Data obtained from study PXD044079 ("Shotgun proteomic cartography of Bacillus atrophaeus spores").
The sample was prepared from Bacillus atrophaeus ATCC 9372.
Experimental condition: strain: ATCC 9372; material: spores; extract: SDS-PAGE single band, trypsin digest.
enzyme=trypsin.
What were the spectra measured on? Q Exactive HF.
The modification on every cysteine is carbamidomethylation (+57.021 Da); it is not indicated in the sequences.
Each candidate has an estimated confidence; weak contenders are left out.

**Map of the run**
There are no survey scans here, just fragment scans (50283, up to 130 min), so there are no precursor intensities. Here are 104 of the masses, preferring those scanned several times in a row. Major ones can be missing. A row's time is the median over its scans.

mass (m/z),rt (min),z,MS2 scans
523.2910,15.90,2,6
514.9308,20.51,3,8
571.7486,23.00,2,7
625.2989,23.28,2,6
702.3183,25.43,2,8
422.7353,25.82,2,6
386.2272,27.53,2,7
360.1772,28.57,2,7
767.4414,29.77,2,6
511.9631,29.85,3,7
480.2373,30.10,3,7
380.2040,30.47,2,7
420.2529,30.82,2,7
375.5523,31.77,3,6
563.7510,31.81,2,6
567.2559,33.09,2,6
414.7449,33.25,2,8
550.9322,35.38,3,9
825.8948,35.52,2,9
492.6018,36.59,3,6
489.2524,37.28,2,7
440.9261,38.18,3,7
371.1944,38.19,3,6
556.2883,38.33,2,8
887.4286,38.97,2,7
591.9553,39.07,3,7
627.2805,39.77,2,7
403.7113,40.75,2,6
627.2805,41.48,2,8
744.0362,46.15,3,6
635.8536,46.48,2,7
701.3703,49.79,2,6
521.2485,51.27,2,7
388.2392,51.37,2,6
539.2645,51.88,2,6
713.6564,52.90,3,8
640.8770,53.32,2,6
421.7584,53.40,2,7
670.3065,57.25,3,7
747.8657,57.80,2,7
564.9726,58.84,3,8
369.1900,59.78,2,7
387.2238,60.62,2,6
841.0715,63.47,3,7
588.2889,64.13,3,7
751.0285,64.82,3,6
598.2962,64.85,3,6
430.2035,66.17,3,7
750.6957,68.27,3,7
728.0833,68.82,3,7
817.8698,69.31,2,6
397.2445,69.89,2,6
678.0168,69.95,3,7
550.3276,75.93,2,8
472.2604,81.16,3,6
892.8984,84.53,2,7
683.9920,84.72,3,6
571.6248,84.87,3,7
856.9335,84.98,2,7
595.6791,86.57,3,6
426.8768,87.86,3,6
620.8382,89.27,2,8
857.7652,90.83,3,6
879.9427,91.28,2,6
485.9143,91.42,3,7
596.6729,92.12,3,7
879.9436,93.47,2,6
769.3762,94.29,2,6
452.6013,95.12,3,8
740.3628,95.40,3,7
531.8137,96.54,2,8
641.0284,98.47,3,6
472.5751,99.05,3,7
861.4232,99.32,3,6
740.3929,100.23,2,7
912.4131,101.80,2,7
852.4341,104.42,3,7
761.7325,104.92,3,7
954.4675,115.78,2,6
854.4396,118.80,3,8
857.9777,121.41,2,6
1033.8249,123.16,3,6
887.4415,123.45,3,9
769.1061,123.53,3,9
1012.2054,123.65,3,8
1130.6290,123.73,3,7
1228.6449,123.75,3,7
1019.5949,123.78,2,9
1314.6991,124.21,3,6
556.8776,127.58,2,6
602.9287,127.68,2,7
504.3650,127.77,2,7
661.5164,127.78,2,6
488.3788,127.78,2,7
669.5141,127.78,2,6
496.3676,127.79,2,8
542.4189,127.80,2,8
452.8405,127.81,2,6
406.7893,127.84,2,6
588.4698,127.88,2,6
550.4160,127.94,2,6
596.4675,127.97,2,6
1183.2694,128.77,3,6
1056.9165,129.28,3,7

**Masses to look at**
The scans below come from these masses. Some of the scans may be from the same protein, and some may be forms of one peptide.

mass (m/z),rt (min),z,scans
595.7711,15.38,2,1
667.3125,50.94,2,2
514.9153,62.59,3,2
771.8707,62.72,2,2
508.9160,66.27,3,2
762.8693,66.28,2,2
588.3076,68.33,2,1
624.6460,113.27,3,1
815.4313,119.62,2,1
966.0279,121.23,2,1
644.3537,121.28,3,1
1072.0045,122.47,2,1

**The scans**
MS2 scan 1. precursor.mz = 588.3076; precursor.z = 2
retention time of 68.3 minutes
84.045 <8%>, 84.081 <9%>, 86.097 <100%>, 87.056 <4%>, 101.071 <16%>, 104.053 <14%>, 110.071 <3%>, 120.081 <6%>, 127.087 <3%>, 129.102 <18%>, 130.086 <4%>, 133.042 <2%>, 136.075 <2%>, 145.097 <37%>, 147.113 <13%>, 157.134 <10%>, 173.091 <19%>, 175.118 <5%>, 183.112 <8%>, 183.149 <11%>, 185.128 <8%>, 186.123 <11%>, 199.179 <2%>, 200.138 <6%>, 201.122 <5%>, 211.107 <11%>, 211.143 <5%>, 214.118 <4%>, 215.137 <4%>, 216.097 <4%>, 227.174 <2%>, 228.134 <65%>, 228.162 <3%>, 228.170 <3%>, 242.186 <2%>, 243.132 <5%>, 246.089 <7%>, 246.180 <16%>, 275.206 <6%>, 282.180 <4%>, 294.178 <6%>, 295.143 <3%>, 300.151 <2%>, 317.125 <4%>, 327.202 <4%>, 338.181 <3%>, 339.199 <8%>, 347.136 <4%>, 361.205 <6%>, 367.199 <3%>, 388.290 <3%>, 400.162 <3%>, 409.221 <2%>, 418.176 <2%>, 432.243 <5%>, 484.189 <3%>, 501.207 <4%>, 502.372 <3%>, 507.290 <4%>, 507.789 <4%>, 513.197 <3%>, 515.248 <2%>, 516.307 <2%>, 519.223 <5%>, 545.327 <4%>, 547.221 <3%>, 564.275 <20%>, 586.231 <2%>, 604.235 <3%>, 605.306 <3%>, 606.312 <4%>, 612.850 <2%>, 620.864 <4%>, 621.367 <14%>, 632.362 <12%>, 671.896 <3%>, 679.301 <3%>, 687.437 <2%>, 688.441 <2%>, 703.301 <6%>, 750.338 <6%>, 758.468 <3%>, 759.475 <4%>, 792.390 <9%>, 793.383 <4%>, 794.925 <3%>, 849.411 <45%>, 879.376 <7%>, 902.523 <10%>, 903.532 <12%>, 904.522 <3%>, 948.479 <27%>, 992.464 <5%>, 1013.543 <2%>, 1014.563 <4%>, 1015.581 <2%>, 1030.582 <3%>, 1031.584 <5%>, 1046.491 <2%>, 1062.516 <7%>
Suggested sequence: INVGCSLADVK [99%]
Source protein: cysteine-S-conjugate beta-lyase (BATR1942_13565, A0ABN3ZDB3)
Fragment annotation: 84.081 = imm. K-NH3; 86.097 = imm. L/I; 87.056 = imm. N; 129.102 = y1-H2O; 130.086 = y1-NH3; 133.042 = imm. C(cam); 147.113 = y1; 157.134 = internal-LA-CO; 183.112 = internal-SL-H2O; 185.128 = internal-LA; 186.123 = internal-NV-CO; 200.138 = a2; 201.122 = internal-SL; 211.107 = b2-NH3; 214.118 = internal-NV; 228.134 = b2; 228.170 = y2-H2O; 246.180 = y2; 317.125 = internal-VGC; 327.202 = b3; 361.205 = y3; 367.199 = b4-NH3; 432.243 = y4; 545.327 = y5; 632.362 = y6; 792.390 = y7; 849.411 = y8; 948.479 = y9; 1062.516 = y10
Looks chimeric with: TAMNTPIQGSAADIIKK/3 at m/z 586.99, with 173.091 = b2; 275.206 = y2; 388.290 = y3; 418.176 = b4; 519.223 = b5; 687.437 = y6; 902.523 = y9; 1030.582 = y10

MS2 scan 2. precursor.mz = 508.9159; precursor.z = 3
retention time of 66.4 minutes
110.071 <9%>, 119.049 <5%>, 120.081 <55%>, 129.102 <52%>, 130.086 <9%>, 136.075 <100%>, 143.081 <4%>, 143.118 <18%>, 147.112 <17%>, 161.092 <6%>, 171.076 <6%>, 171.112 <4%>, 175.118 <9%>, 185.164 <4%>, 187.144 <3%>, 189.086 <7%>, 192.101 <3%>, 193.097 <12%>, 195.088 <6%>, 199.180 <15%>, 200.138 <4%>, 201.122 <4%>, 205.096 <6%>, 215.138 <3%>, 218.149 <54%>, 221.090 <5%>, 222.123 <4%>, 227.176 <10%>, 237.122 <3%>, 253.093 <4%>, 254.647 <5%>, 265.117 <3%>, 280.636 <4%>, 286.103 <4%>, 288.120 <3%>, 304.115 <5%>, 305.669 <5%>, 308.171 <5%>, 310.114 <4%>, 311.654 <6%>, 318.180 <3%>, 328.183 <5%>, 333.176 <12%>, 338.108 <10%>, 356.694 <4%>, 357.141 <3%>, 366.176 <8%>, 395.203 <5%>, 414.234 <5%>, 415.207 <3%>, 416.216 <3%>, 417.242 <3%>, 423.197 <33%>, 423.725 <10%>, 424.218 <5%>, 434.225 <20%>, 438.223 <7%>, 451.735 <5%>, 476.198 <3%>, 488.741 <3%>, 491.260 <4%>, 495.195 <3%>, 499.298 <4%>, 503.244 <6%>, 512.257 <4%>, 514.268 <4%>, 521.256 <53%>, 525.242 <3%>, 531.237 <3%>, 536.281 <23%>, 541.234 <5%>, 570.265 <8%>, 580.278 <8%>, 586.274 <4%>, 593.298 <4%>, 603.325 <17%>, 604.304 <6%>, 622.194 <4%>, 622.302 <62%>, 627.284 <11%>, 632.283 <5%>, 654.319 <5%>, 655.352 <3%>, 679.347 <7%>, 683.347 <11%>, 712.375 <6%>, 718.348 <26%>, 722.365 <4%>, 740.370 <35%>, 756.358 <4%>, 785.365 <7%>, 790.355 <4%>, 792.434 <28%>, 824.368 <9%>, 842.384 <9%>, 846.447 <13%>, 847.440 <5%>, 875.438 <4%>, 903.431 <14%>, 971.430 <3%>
Suggested sequence: LDHGIFGYTSTDAK [99%]
Source protein: cysteine-S-conjugate beta-lyase (BATR1942_13565, A0ABN3ZDB3)
Fragment annotation: 110.071 = imm. H; 120.081 = imm. F; 129.102 = y1-H2O; 130.086 = y1-NH3; 136.075 = imm. Y; 143.118 = internal-GI-CO; 147.112 = y1; 161.092 = internal-TS-CO; 171.076 = internal-TS-H2O; 171.112 = internal-GI; 189.086 = internal-TS; 193.097 = internal-GY-CO; 195.088 = internal-HG; 200.138 = y2-H2O; 201.122 = a2; 205.096 = internal-FG; 218.149 = y2; 221.090 = internal-GY; 237.122 = internal-YT-CO; 253.093 = internal-DH; 265.117 = internal-YT; 286.103 = internal-STD-H2O; 288.120 = internal-TDA; 304.115 = internal-STD; 308.171 = internal-HGI; 310.114 = internal-DHG; 311.654 = y6++; 318.180 = internal-GIF; 333.176 = y3; 366.176 = b3; 395.203 = a4; 416.216 = y4-H2O; 423.197 = b4; 434.225 = y4; 503.244 = prec-NH3+++; 521.256 = y5; 536.281 = b5; 580.278 = y11++; 622.302 = y6; 655.352 = a6; 683.347 = b6; 712.375 = a7; 722.365 = b7-H2O; 740.370 = b7; 785.365 = y7; 824.368 = y8-H2O; 842.384 = y8; 875.438 = a8; 903.431 = b8

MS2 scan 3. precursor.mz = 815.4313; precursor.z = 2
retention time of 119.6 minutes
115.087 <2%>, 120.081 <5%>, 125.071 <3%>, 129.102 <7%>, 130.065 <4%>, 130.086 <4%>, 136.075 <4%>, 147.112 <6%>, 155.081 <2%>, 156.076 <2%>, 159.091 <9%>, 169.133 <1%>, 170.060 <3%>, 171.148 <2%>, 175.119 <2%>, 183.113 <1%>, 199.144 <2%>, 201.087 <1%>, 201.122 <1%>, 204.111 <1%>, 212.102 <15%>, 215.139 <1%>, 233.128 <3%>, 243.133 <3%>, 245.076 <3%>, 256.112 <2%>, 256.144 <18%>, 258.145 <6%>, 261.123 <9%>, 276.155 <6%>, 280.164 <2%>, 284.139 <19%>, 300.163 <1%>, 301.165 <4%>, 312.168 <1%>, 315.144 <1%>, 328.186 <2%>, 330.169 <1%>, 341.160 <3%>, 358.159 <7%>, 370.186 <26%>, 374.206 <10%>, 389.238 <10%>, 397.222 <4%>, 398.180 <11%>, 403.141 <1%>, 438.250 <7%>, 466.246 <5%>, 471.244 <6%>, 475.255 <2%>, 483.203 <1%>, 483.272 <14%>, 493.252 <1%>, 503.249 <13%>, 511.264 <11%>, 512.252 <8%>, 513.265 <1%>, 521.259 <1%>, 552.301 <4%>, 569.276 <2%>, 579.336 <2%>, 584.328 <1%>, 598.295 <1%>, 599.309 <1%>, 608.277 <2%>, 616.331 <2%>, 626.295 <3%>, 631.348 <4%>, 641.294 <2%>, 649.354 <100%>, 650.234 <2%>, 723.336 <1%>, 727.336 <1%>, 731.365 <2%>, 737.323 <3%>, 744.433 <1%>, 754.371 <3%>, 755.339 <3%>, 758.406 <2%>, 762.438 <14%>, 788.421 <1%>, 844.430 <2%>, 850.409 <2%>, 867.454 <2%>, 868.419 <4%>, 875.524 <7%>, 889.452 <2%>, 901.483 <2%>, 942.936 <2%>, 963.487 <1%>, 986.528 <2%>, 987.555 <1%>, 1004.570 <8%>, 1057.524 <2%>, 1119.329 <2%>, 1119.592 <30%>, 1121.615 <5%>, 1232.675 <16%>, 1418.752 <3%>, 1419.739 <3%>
Suggested sequence: GGPWLDELIPYLEK [99%]
Source protein: cysteine-S-conjugate beta-lyase (BATR1942_13565, A0ABN3ZDB3)
Fragment annotation: 129.102 = y1-H2O; 130.086 = y1-NH3; 136.075 = imm. Y; 147.112 = y1; 155.081 = internal-GP; 159.091 = imm. W; 212.102 = b3; 215.139 = internal-EL-CO; 233.128 = internal-PY-CO; 243.133 = internal-EL; 245.076 = internal-DE; 256.144 = internal-PW-CO; 258.145 = y2-H2O; 261.123 = internal-PY; 276.155 = y2; 284.139 = internal-PW; 341.160 = internal-GPW; 358.159 = internal-LDE; 370.186 = a4; 374.206 = internal-IPY; 389.238 = y3; 397.222 = internal-PWL; 398.180 = b4; 471.244 = internal-LDEL; 483.272 = a5; 493.252 = b5-H2O; 503.249 = internal-PYLE; 511.264 = b5; 512.252 = internal-PWLD; 552.301 = y4; 598.295 = a6; 608.277 = b6-H2O; 626.295 = b6; 631.348 = y5-H2O; 641.294 = internal-PWLDE; 649.354 = y5; 727.336 = a7; 737.323 = b7-H2O; 744.433 = y6-H2O; 754.371 = internal-PWLDEL; 755.339 = b7; 758.406 = y12++; 762.438 = y6; 850.409 = b8-H2O; 868.419 = b8; 875.524 = y7; 963.487 = b9-H2O; 1004.570 = y8; 1119.592 = y9; 1232.675 = y10; 1418.752 = y11

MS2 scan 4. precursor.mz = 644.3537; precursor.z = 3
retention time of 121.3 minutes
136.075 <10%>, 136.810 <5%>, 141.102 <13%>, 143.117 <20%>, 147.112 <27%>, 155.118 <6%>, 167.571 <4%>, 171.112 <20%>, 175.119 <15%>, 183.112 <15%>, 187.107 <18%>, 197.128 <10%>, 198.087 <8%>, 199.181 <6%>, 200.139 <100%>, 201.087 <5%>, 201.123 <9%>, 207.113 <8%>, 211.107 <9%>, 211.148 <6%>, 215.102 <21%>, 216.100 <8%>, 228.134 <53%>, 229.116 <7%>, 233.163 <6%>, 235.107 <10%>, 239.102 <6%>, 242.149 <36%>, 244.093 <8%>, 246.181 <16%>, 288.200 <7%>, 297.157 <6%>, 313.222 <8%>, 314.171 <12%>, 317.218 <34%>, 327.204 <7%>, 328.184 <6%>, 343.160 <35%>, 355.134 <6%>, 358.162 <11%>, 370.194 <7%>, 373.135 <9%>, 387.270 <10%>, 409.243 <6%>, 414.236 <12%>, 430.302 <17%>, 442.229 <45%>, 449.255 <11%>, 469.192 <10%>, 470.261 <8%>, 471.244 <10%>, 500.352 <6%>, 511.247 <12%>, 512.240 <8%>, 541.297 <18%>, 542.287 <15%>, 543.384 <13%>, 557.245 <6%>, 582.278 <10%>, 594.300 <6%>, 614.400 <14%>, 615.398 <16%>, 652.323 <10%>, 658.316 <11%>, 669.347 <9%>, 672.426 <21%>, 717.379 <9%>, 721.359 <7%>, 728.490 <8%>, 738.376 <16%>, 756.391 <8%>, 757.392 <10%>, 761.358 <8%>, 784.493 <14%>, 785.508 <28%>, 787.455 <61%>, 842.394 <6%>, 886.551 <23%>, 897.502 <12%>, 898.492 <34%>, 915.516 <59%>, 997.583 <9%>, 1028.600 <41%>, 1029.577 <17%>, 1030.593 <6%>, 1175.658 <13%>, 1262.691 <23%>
Suggested sequence: NIDVVQSFLQDELLAVK [99%]
Source protein: cysteine-S-conjugate beta-lyase (BATR1942_13565, A0ABN3ZDB3)
Fragment annotation: 143.117 = internal-AV-CO; 147.112 = y1; 171.112 = internal-AV; 187.107 = internal-DV-CO; 200.139 = a2; 201.123 = internal-ID-CO; 207.113 = internal-SF-CO; 211.107 = b2-NH3; 215.102 = internal-DV; 228.134 = b2; 229.116 = internal-ID; 235.107 = internal-SF; 242.149 = internal-LQ; 244.093 = internal-QD; 246.181 = y2; 314.171 = internal-DVV; 317.218 = y3; 327.204 = internal-VVQ; 328.184 = internal-IDV; 343.160 = b3; 358.162 = internal-DEL; 373.135 = internal-QDE; 414.236 = a4; 430.302 = y4; 442.229 = b4; 449.255 = y8-H2O++; 471.244 = internal-DELL; 541.297 = b5; 543.384 = y5; 652.323 = b6-NH3; 669.347 = b6; 672.426 = y6; 738.376 = b7-H2O; 756.391 = b7; 787.455 = y7; 897.502 = y8-H2O; 898.492 = y8-NH3; 915.516 = y8; 1028.600 = y9; 1175.658 = y10; 1262.691 = y11

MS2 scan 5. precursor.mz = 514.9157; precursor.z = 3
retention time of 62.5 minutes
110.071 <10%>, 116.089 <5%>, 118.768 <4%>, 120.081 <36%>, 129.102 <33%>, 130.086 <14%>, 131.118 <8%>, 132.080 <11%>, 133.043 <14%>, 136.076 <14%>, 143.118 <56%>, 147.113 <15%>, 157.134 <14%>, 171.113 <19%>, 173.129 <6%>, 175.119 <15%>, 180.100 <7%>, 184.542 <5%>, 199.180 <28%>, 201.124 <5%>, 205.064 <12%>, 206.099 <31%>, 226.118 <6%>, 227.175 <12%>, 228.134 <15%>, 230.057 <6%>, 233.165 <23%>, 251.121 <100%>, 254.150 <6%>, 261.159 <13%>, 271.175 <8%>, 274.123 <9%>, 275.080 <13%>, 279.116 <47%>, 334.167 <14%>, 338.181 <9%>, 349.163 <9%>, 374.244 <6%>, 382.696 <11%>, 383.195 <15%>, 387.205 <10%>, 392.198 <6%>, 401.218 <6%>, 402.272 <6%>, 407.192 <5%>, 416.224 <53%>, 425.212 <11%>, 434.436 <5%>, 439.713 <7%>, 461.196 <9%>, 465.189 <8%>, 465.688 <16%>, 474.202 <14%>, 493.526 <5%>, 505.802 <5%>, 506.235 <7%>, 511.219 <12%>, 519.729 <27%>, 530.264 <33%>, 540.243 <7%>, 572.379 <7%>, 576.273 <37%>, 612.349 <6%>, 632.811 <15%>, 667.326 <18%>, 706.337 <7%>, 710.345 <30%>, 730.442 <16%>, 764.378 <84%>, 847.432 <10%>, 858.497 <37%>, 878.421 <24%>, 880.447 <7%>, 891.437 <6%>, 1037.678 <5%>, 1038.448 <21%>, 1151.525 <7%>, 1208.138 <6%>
Suggested sequence: MFILCNPHNPSGR [99%]
Source protein: cysteine-S-conjugate beta-lyase (BATR1942_13565, A0ABN3ZDB3)
Fragment annotation: 110.071 = imm. H; 120.081 = imm. F; 133.043 = imm. C(cam); 175.119 = y1; 199.180 = internal-IL-CO; 227.175 = internal-IL; 233.165 = internal-FI-CO; 251.121 = a2; 261.159 = internal-FI; 274.123 = internal-LC; 275.080 = internal-CN; 279.116 = b2; 334.167 = y6++; 349.163 = internal-NPH; 374.244 = internal-FIL; 382.696 = y7++; 387.205 = internal-ILC; 392.198 = b3; 416.224 = y4; 439.713 = y8++; 511.219 = y9-NH3++; 519.729 = y9++; 530.264 = y5; 576.273 = y10++; 632.811 = y11++; 667.326 = y6; 706.337 = y12++; 764.378 = y7; 878.421 = y8; 1038.448 = y9; 1151.525 = y10

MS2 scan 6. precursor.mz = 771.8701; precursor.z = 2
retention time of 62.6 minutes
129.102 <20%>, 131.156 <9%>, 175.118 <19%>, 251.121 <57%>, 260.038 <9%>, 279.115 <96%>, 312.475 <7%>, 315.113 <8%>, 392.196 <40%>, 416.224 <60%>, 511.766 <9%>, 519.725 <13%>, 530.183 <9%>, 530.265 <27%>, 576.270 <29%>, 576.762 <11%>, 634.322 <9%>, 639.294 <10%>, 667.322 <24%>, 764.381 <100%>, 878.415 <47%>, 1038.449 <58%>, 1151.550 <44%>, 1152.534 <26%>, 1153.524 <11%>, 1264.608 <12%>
The same neutral mass as scan 5, in a different charge state and at about the same time. Shared peaks include scan 5's y5, y6, y7, y8, y9, y9++, y10 and y10++.
Suggested sequence: MFILCNPHNPSGR [99%]
Source protein: cysteine-S-conjugate beta-lyase (BATR1942_13565, A0ABN3ZDB3)
Fragment annotation: 175.118 = y1; 251.121 = a2; 279.115 = b2; 392.196 = b3; 416.224 = y4; 519.725 = y9++; 530.265 = y5; 576.270 = y10++; 667.322 = y6; 764.381 = y7; 878.415 = y8; 1038.449 = y9; 1151.550 = y10; 1264.608 = y11

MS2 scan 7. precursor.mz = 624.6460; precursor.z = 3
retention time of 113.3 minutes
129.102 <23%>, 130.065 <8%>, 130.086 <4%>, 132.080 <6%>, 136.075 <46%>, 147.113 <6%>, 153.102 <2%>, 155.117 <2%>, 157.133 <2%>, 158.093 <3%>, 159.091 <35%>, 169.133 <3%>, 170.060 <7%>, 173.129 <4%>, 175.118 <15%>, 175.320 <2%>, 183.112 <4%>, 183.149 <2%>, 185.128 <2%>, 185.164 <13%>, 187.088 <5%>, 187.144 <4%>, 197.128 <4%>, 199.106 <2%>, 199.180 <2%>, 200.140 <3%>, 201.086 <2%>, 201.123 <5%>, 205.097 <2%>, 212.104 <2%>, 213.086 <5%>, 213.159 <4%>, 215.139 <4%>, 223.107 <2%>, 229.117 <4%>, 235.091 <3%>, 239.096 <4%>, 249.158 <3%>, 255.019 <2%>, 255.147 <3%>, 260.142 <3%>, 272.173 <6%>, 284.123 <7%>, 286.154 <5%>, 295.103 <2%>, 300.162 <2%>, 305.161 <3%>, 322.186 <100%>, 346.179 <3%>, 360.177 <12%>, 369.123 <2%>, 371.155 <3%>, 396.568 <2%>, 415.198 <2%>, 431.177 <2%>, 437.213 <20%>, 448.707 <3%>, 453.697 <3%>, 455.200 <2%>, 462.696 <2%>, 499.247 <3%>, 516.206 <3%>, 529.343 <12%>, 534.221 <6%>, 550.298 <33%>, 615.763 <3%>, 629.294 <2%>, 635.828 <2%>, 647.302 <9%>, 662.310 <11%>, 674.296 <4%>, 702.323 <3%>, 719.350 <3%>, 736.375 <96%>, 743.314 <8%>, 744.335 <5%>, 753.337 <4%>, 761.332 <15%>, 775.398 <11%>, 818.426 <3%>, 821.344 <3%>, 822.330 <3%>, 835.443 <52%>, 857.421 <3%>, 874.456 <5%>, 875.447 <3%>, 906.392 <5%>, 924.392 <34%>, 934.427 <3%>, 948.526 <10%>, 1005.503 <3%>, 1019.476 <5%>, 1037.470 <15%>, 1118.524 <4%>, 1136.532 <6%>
Suggested sequence: MMKPDASYLVWLDFR [99%]
Source protein: cysteine-S-conjugate beta-lyase (BATR1942_13565, A0ABN3ZDB3)
Fragment annotation: 136.075 = imm. Y; 158.093 = y1-NH3; 159.091 = imm. W; 175.118 = y1; 185.164 = internal-LV-CO; 187.088 = b3-H2O++; 201.123 = internal-LD-CO; 213.086 = internal-PD; 213.159 = internal-LV; 229.117 = internal-LD; 235.091 = a2; 260.142 = internal-MK; 284.123 = internal-PDA; 286.154 = internal-VW; 305.161 = y2-NH3; 322.186 = y2; 360.177 = y5-NH3++; 371.155 = internal-PDAS; 415.198 = internal-WLD; 437.213 = y3; 453.697 = b8-H2O++; 462.696 = b8++; 534.221 = internal-PDASY; 550.298 = y4; 647.302 = internal-PDASYL; 674.296 = b6; 719.350 = y5-NH3; 736.375 = y5; 743.314 = b7-H2O; 761.332 = b7; 835.443 = y6; 924.392 = b8; 948.526 = y7; 1037.470 = b9; 1118.524 = b10-H2O

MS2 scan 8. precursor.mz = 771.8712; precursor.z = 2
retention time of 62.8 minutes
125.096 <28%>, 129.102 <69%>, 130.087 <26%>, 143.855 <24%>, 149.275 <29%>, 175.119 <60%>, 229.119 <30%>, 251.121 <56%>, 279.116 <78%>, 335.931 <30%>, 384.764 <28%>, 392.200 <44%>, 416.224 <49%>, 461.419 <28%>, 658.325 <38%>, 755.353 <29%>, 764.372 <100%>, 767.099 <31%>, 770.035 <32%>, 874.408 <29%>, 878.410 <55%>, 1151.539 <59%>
The same precursor as scan 6 and at about the same time. Shared peaks include that scan's b2, b3, y1, y4, y7, y8 and y10.
Suggested sequence: MFILCNPHNPSGR [99%]
Source protein: cysteine-S-conjugate beta-lyase (BATR1942_13565, A0ABN3ZDB3)
Fragment annotation: 175.119 = y1; 251.121 = a2; 279.116 = b2; 392.200 = b3; 416.224 = y4; 764.372 = y7; 878.410 = y8; 1151.539 = y10

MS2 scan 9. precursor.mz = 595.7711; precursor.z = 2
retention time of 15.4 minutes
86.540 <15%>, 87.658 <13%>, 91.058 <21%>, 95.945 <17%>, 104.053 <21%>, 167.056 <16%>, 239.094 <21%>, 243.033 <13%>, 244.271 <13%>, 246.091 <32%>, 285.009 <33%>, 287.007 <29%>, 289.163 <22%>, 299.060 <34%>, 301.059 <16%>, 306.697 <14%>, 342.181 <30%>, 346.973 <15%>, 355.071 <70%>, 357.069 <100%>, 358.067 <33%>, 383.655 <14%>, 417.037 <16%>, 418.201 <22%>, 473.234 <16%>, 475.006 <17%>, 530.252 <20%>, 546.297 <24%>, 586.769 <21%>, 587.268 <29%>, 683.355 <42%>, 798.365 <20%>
Suggested sequence: MNFDHKENR [99%]
Source protein: cysteine-S-conjugate beta-lyase (BATR1942_13565, A0ABN3ZDB3)
Fragment annotation: 104.053 = imm. M; 246.091 = b2; 289.163 = y2; 342.181 = y5++; 418.201 = y3; 473.234 = y7++; 530.252 = y8++; 546.297 = y4; 586.769 = prec-H2O++; 587.268 = prec-NH3++; 683.355 = y5

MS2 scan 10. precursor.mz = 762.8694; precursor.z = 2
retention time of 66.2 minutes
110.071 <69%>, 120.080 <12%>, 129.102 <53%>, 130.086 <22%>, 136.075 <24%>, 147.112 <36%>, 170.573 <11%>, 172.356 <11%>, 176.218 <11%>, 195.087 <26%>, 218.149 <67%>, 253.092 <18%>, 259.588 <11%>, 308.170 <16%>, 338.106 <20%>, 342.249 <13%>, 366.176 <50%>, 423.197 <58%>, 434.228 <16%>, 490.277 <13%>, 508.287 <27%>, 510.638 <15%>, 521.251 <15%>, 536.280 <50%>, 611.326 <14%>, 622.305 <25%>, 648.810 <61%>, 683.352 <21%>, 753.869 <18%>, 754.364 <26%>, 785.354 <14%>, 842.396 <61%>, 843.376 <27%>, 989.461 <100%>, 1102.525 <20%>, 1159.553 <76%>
Same neutral mass as scan 2, at another charge and at about the same time. Shared peaks include scan 2's b6, y1, y2, y4, y5, y6, y7 and y8.
Suggested sequence: LDHGIFGYTSTDAK [99%]
Source protein: cysteine-S-conjugate beta-lyase (BATR1942_13565, A0ABN3ZDB3)
Fragment annotation: 110.071 = imm. H; 120.080 = imm. F; 129.102 = y1-H2O; 130.086 = y1-NH3; 136.075 = imm. Y; 147.112 = y1; 195.087 = internal-HG; 218.149 = y2; 253.092 = internal-DH; 308.170 = internal-HGI; 366.176 = b3; 423.197 = b4; 434.228 = y4; 508.287 = a5; 521.251 = y5; 536.280 = b5; 622.305 = y6; 648.810 = y12++; 683.352 = b6; 753.869 = prec-H2O++; 754.364 = prec-NH3++; 785.354 = y7; 842.396 = y8; 989.461 = y9; 1102.525 = y10; 1159.553 = y11

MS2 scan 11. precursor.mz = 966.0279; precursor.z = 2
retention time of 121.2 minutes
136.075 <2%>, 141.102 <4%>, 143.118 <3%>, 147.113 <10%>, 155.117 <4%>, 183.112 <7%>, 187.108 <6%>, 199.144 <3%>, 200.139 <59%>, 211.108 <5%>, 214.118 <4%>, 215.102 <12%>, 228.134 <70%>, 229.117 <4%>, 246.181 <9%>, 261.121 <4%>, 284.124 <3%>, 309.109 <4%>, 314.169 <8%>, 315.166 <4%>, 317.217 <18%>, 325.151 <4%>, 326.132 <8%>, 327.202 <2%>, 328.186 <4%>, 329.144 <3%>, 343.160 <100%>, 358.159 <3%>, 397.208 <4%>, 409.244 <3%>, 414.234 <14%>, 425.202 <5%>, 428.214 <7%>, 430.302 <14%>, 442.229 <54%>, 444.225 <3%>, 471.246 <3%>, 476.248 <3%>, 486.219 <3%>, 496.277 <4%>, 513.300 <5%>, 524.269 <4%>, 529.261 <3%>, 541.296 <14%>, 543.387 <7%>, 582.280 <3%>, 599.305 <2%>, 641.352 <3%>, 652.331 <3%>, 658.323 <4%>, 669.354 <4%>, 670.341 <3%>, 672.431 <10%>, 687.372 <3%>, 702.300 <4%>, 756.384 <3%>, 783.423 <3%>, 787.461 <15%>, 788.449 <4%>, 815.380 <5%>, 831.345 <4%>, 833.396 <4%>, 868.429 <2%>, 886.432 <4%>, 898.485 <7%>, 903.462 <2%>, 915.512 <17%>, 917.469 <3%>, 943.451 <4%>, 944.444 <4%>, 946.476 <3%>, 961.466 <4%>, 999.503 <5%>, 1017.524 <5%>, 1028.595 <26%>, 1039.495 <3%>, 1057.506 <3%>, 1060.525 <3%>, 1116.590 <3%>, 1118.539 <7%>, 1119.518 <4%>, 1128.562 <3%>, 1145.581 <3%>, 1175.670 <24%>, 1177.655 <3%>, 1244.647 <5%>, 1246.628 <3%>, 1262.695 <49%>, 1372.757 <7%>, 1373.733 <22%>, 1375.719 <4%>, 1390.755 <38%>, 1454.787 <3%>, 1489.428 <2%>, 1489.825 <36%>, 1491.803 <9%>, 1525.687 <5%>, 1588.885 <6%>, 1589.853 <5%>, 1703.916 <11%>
Same neutral mass as scan 4, in a different charge state and at about the same time. The peaks in common include that scan's y4, y5, y6, y7, y8, y9, y10 and y11.
Suggested sequence: NIDVVQSFLQDELLAVK [99%]
Source protein: cysteine-S-conjugate beta-lyase (BATR1942_13565, A0ABN3ZDB3)
Fragment annotation: 147.113 = y1; 187.108 = internal-DV-CO; 199.144 = internal-VV; 200.139 = a2; 211.108 = b2-NH3; 215.102 = internal-DV; 228.134 = b2; 229.117 = internal-ID; 246.181 = y2; 314.169 = internal-DVV; 315.166 = a3; 317.217 = y3; 325.151 = b3-H2O; 326.132 = b3-NH3; 327.202 = internal-VVQ; 328.186 = internal-IDV; 343.160 = b3; 358.159 = internal-DEL; 414.234 = a4; 425.202 = b4-NH3; 430.302 = y4; 442.229 = b4; 471.246 = internal-DELL; 476.248 = internal-QSFL; 486.219 = internal-LQDE; 513.300 = a5; 524.269 = b5-NH3; 541.296 = b5; 543.387 = y5; 652.331 = b6-NH3; 669.354 = b6; 672.431 = y6; 687.372 = y12-NH3++; 756.384 = b7; 787.461 = y7; 886.432 = b8-NH3; 898.485 = y8-NH3; 903.462 = b8; 915.512 = y8; 999.503 = b9-NH3; 1028.595 = y9; 1175.670 = y10; 1262.695 = y11; 1373.733 = y12-NH3; 1390.755 = y12; 1489.825 = y13; 1588.885 = y14; 1703.916 = y15

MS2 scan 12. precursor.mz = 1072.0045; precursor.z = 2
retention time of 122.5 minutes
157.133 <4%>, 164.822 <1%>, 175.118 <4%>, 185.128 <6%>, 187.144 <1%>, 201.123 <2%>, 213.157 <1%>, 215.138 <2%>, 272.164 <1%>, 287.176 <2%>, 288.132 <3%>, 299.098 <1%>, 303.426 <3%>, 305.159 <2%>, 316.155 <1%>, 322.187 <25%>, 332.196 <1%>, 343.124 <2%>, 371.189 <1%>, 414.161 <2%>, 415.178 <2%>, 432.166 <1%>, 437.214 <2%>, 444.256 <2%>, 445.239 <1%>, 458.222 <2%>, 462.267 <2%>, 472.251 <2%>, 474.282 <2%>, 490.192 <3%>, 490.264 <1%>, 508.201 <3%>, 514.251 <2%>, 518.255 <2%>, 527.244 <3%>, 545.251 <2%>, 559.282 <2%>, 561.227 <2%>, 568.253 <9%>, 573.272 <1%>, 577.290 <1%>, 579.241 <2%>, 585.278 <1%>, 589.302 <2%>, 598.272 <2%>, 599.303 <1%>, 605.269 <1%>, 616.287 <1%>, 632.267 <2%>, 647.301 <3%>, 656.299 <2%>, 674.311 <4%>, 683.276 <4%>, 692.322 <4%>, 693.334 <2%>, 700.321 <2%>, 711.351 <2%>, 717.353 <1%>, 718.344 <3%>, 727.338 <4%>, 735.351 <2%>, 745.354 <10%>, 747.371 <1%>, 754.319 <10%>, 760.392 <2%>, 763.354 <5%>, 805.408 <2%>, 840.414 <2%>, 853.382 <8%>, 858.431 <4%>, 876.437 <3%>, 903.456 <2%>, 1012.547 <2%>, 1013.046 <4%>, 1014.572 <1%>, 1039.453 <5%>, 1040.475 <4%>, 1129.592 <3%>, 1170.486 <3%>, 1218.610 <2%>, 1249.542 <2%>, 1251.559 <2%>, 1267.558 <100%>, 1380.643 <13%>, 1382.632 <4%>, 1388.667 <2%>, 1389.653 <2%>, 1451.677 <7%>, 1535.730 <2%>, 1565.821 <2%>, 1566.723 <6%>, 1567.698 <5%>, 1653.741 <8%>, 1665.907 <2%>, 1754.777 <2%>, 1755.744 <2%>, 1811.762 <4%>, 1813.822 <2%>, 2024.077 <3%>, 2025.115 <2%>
Suggested sequence: ALFGTSDALPMWVADMDFR [99%]
Source protein: cysteine-S-conjugate beta-lyase (BATR1942_13565, A0ABN3ZDB3)
Fragment annotation: 157.133 = a2; 175.118 = y1; 185.128 = b2; 305.159 = y2-NH3; 322.187 = y2; 332.196 = b3; 415.178 = internal-PMW; 437.214 = y3; 462.267 = a5; 472.251 = b5-H2O; 490.264 = b5; 559.282 = b6-H2O; 568.253 = y4; 577.290 = b6; 674.311 = b7-H2O; 683.276 = y5; 692.322 = b7; 745.354 = b8-H2O; 754.319 = y6; 763.354 = b8; 853.382 = y7; 858.431 = b9-H2O; 876.437 = b9; 1039.453 = y8; 1170.486 = y9; 1249.542 = y10-H2O; 1267.558 = y10; 1380.643 = y11; 1451.677 = y12; 1566.723 = y13; 1653.741 = y14; 1754.777 = y15
Looks chimeric with: DNSEYFDGSDVNLVDWLR/2 at m/z 1072.48, with 474.282 = y3; 1014.572 = y8; 1129.592 = y9; 1388.667 = y12

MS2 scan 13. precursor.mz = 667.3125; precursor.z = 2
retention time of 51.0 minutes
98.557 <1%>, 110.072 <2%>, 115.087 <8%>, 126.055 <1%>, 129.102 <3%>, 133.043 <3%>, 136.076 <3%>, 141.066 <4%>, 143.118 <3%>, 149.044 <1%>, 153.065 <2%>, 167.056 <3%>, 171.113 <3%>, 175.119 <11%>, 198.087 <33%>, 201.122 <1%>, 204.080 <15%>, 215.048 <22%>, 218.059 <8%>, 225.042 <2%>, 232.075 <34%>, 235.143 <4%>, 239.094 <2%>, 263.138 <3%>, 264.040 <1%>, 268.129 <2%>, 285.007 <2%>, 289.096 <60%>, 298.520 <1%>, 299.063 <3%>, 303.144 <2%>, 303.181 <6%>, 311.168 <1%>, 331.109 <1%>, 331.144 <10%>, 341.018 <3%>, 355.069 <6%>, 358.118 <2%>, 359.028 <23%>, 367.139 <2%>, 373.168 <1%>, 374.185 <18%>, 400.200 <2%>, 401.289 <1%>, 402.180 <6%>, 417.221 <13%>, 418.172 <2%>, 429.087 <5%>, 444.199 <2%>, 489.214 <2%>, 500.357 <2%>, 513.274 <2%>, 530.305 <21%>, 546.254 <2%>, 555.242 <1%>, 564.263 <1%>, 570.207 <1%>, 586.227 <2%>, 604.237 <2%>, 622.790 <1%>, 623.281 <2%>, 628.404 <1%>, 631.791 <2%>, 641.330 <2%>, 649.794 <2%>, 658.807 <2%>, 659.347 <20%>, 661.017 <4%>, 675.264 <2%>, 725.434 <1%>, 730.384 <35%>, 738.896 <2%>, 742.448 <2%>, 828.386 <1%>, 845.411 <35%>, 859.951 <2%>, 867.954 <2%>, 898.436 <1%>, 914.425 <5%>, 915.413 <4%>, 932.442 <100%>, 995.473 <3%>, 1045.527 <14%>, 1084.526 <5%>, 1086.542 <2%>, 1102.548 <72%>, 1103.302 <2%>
Suggested sequence: ACGLSDAELNQR [99%]
Source protein: cysteine-S-conjugate beta-lyase (BATR1942_13565, A0ABN3ZDB3)
Fragment annotation: 133.043 = imm. C(cam); 143.118 = internal-GL-CO; 171.113 = internal-GL; 175.119 = y1; 201.122 = internal-LS; 204.080 = a2; 218.059 = internal-CG; 232.075 = b2; 289.096 = b3; 303.181 = y2; 331.144 = internal-CGL; 374.185 = a4; 402.180 = b4; 417.221 = y3; 418.172 = internal-CGLS; 489.214 = b5; 513.274 = y4-NH3; 530.305 = y4; 586.227 = b6-H2O; 604.237 = b6; 622.790 = y11-H2O++; 623.281 = y11-NH3++; 631.791 = y11++; 641.330 = y5-H2O; 659.347 = y5; 730.384 = y6; 828.386 = y7-NH3; 845.411 = y7; 914.425 = y8-H2O; 915.413 = y8-NH3; 932.442 = y8; 1045.527 = y9; 1102.548 = y10

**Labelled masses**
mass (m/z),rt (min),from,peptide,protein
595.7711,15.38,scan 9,MNFDHKENR,cysteine-S-conjugate beta-lyase (A0ABN3ZDB3)
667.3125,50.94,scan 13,ACGLSDAELNQR,cysteine-S-conjugate beta-lyase (A0ABN3ZDB3)
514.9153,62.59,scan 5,MFILCNPHNPSGR,cysteine-S-conjugate beta-lyase (A0ABN3ZDB3)
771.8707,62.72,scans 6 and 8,MFILCNPHNPSGR,cysteine-S-conjugate beta-lyase (A0ABN3ZDB3)
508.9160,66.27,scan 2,LDHGIFGYTSTDAK,cysteine-S-conjugate beta-lyase (A0ABN3ZDB3)
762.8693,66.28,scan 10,LDHGIFGYTSTDAK,cysteine-S-conjugate beta-lyase (A0ABN3ZDB3)
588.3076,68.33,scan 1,INVGCSLADVK,cysteine-S-conjugate beta-lyase (A0ABN3ZDB3)
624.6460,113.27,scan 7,MMKPDASYLVWLDFR,cysteine-S-conjugate beta-lyase (A0ABN3ZDB3)
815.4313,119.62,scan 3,GGPWLDELIPYLEK,cysteine-S-conjugate beta-lyase (A0ABN3ZDB3)
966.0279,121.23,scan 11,NIDVVQSFLQDELLAVK,cysteine-S-conjugate beta-lyase (A0ABN3ZDB3)
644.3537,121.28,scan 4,NIDVVQSFLQDELLAVK,cysteine-S-conjugate beta-lyase (A0ABN3ZDB3)
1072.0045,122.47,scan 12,ALFGTSDALPMWVADMDFR,cysteine-S-conjugate beta-lyase (A0ABN3ZDB3)

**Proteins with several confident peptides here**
- Scans 1, 2, 3, 4, 5, 6, 7, 8, 9, 10, 11, 12 and 13: 9 peptides of cysteine-S-conjugate beta-lyase (BATR1942_13565, A0ABN3ZDB3). These scans cover residues 1-9, 22-40, 53-66, 163-175, 284-341 and 366-376 of its 387 residues.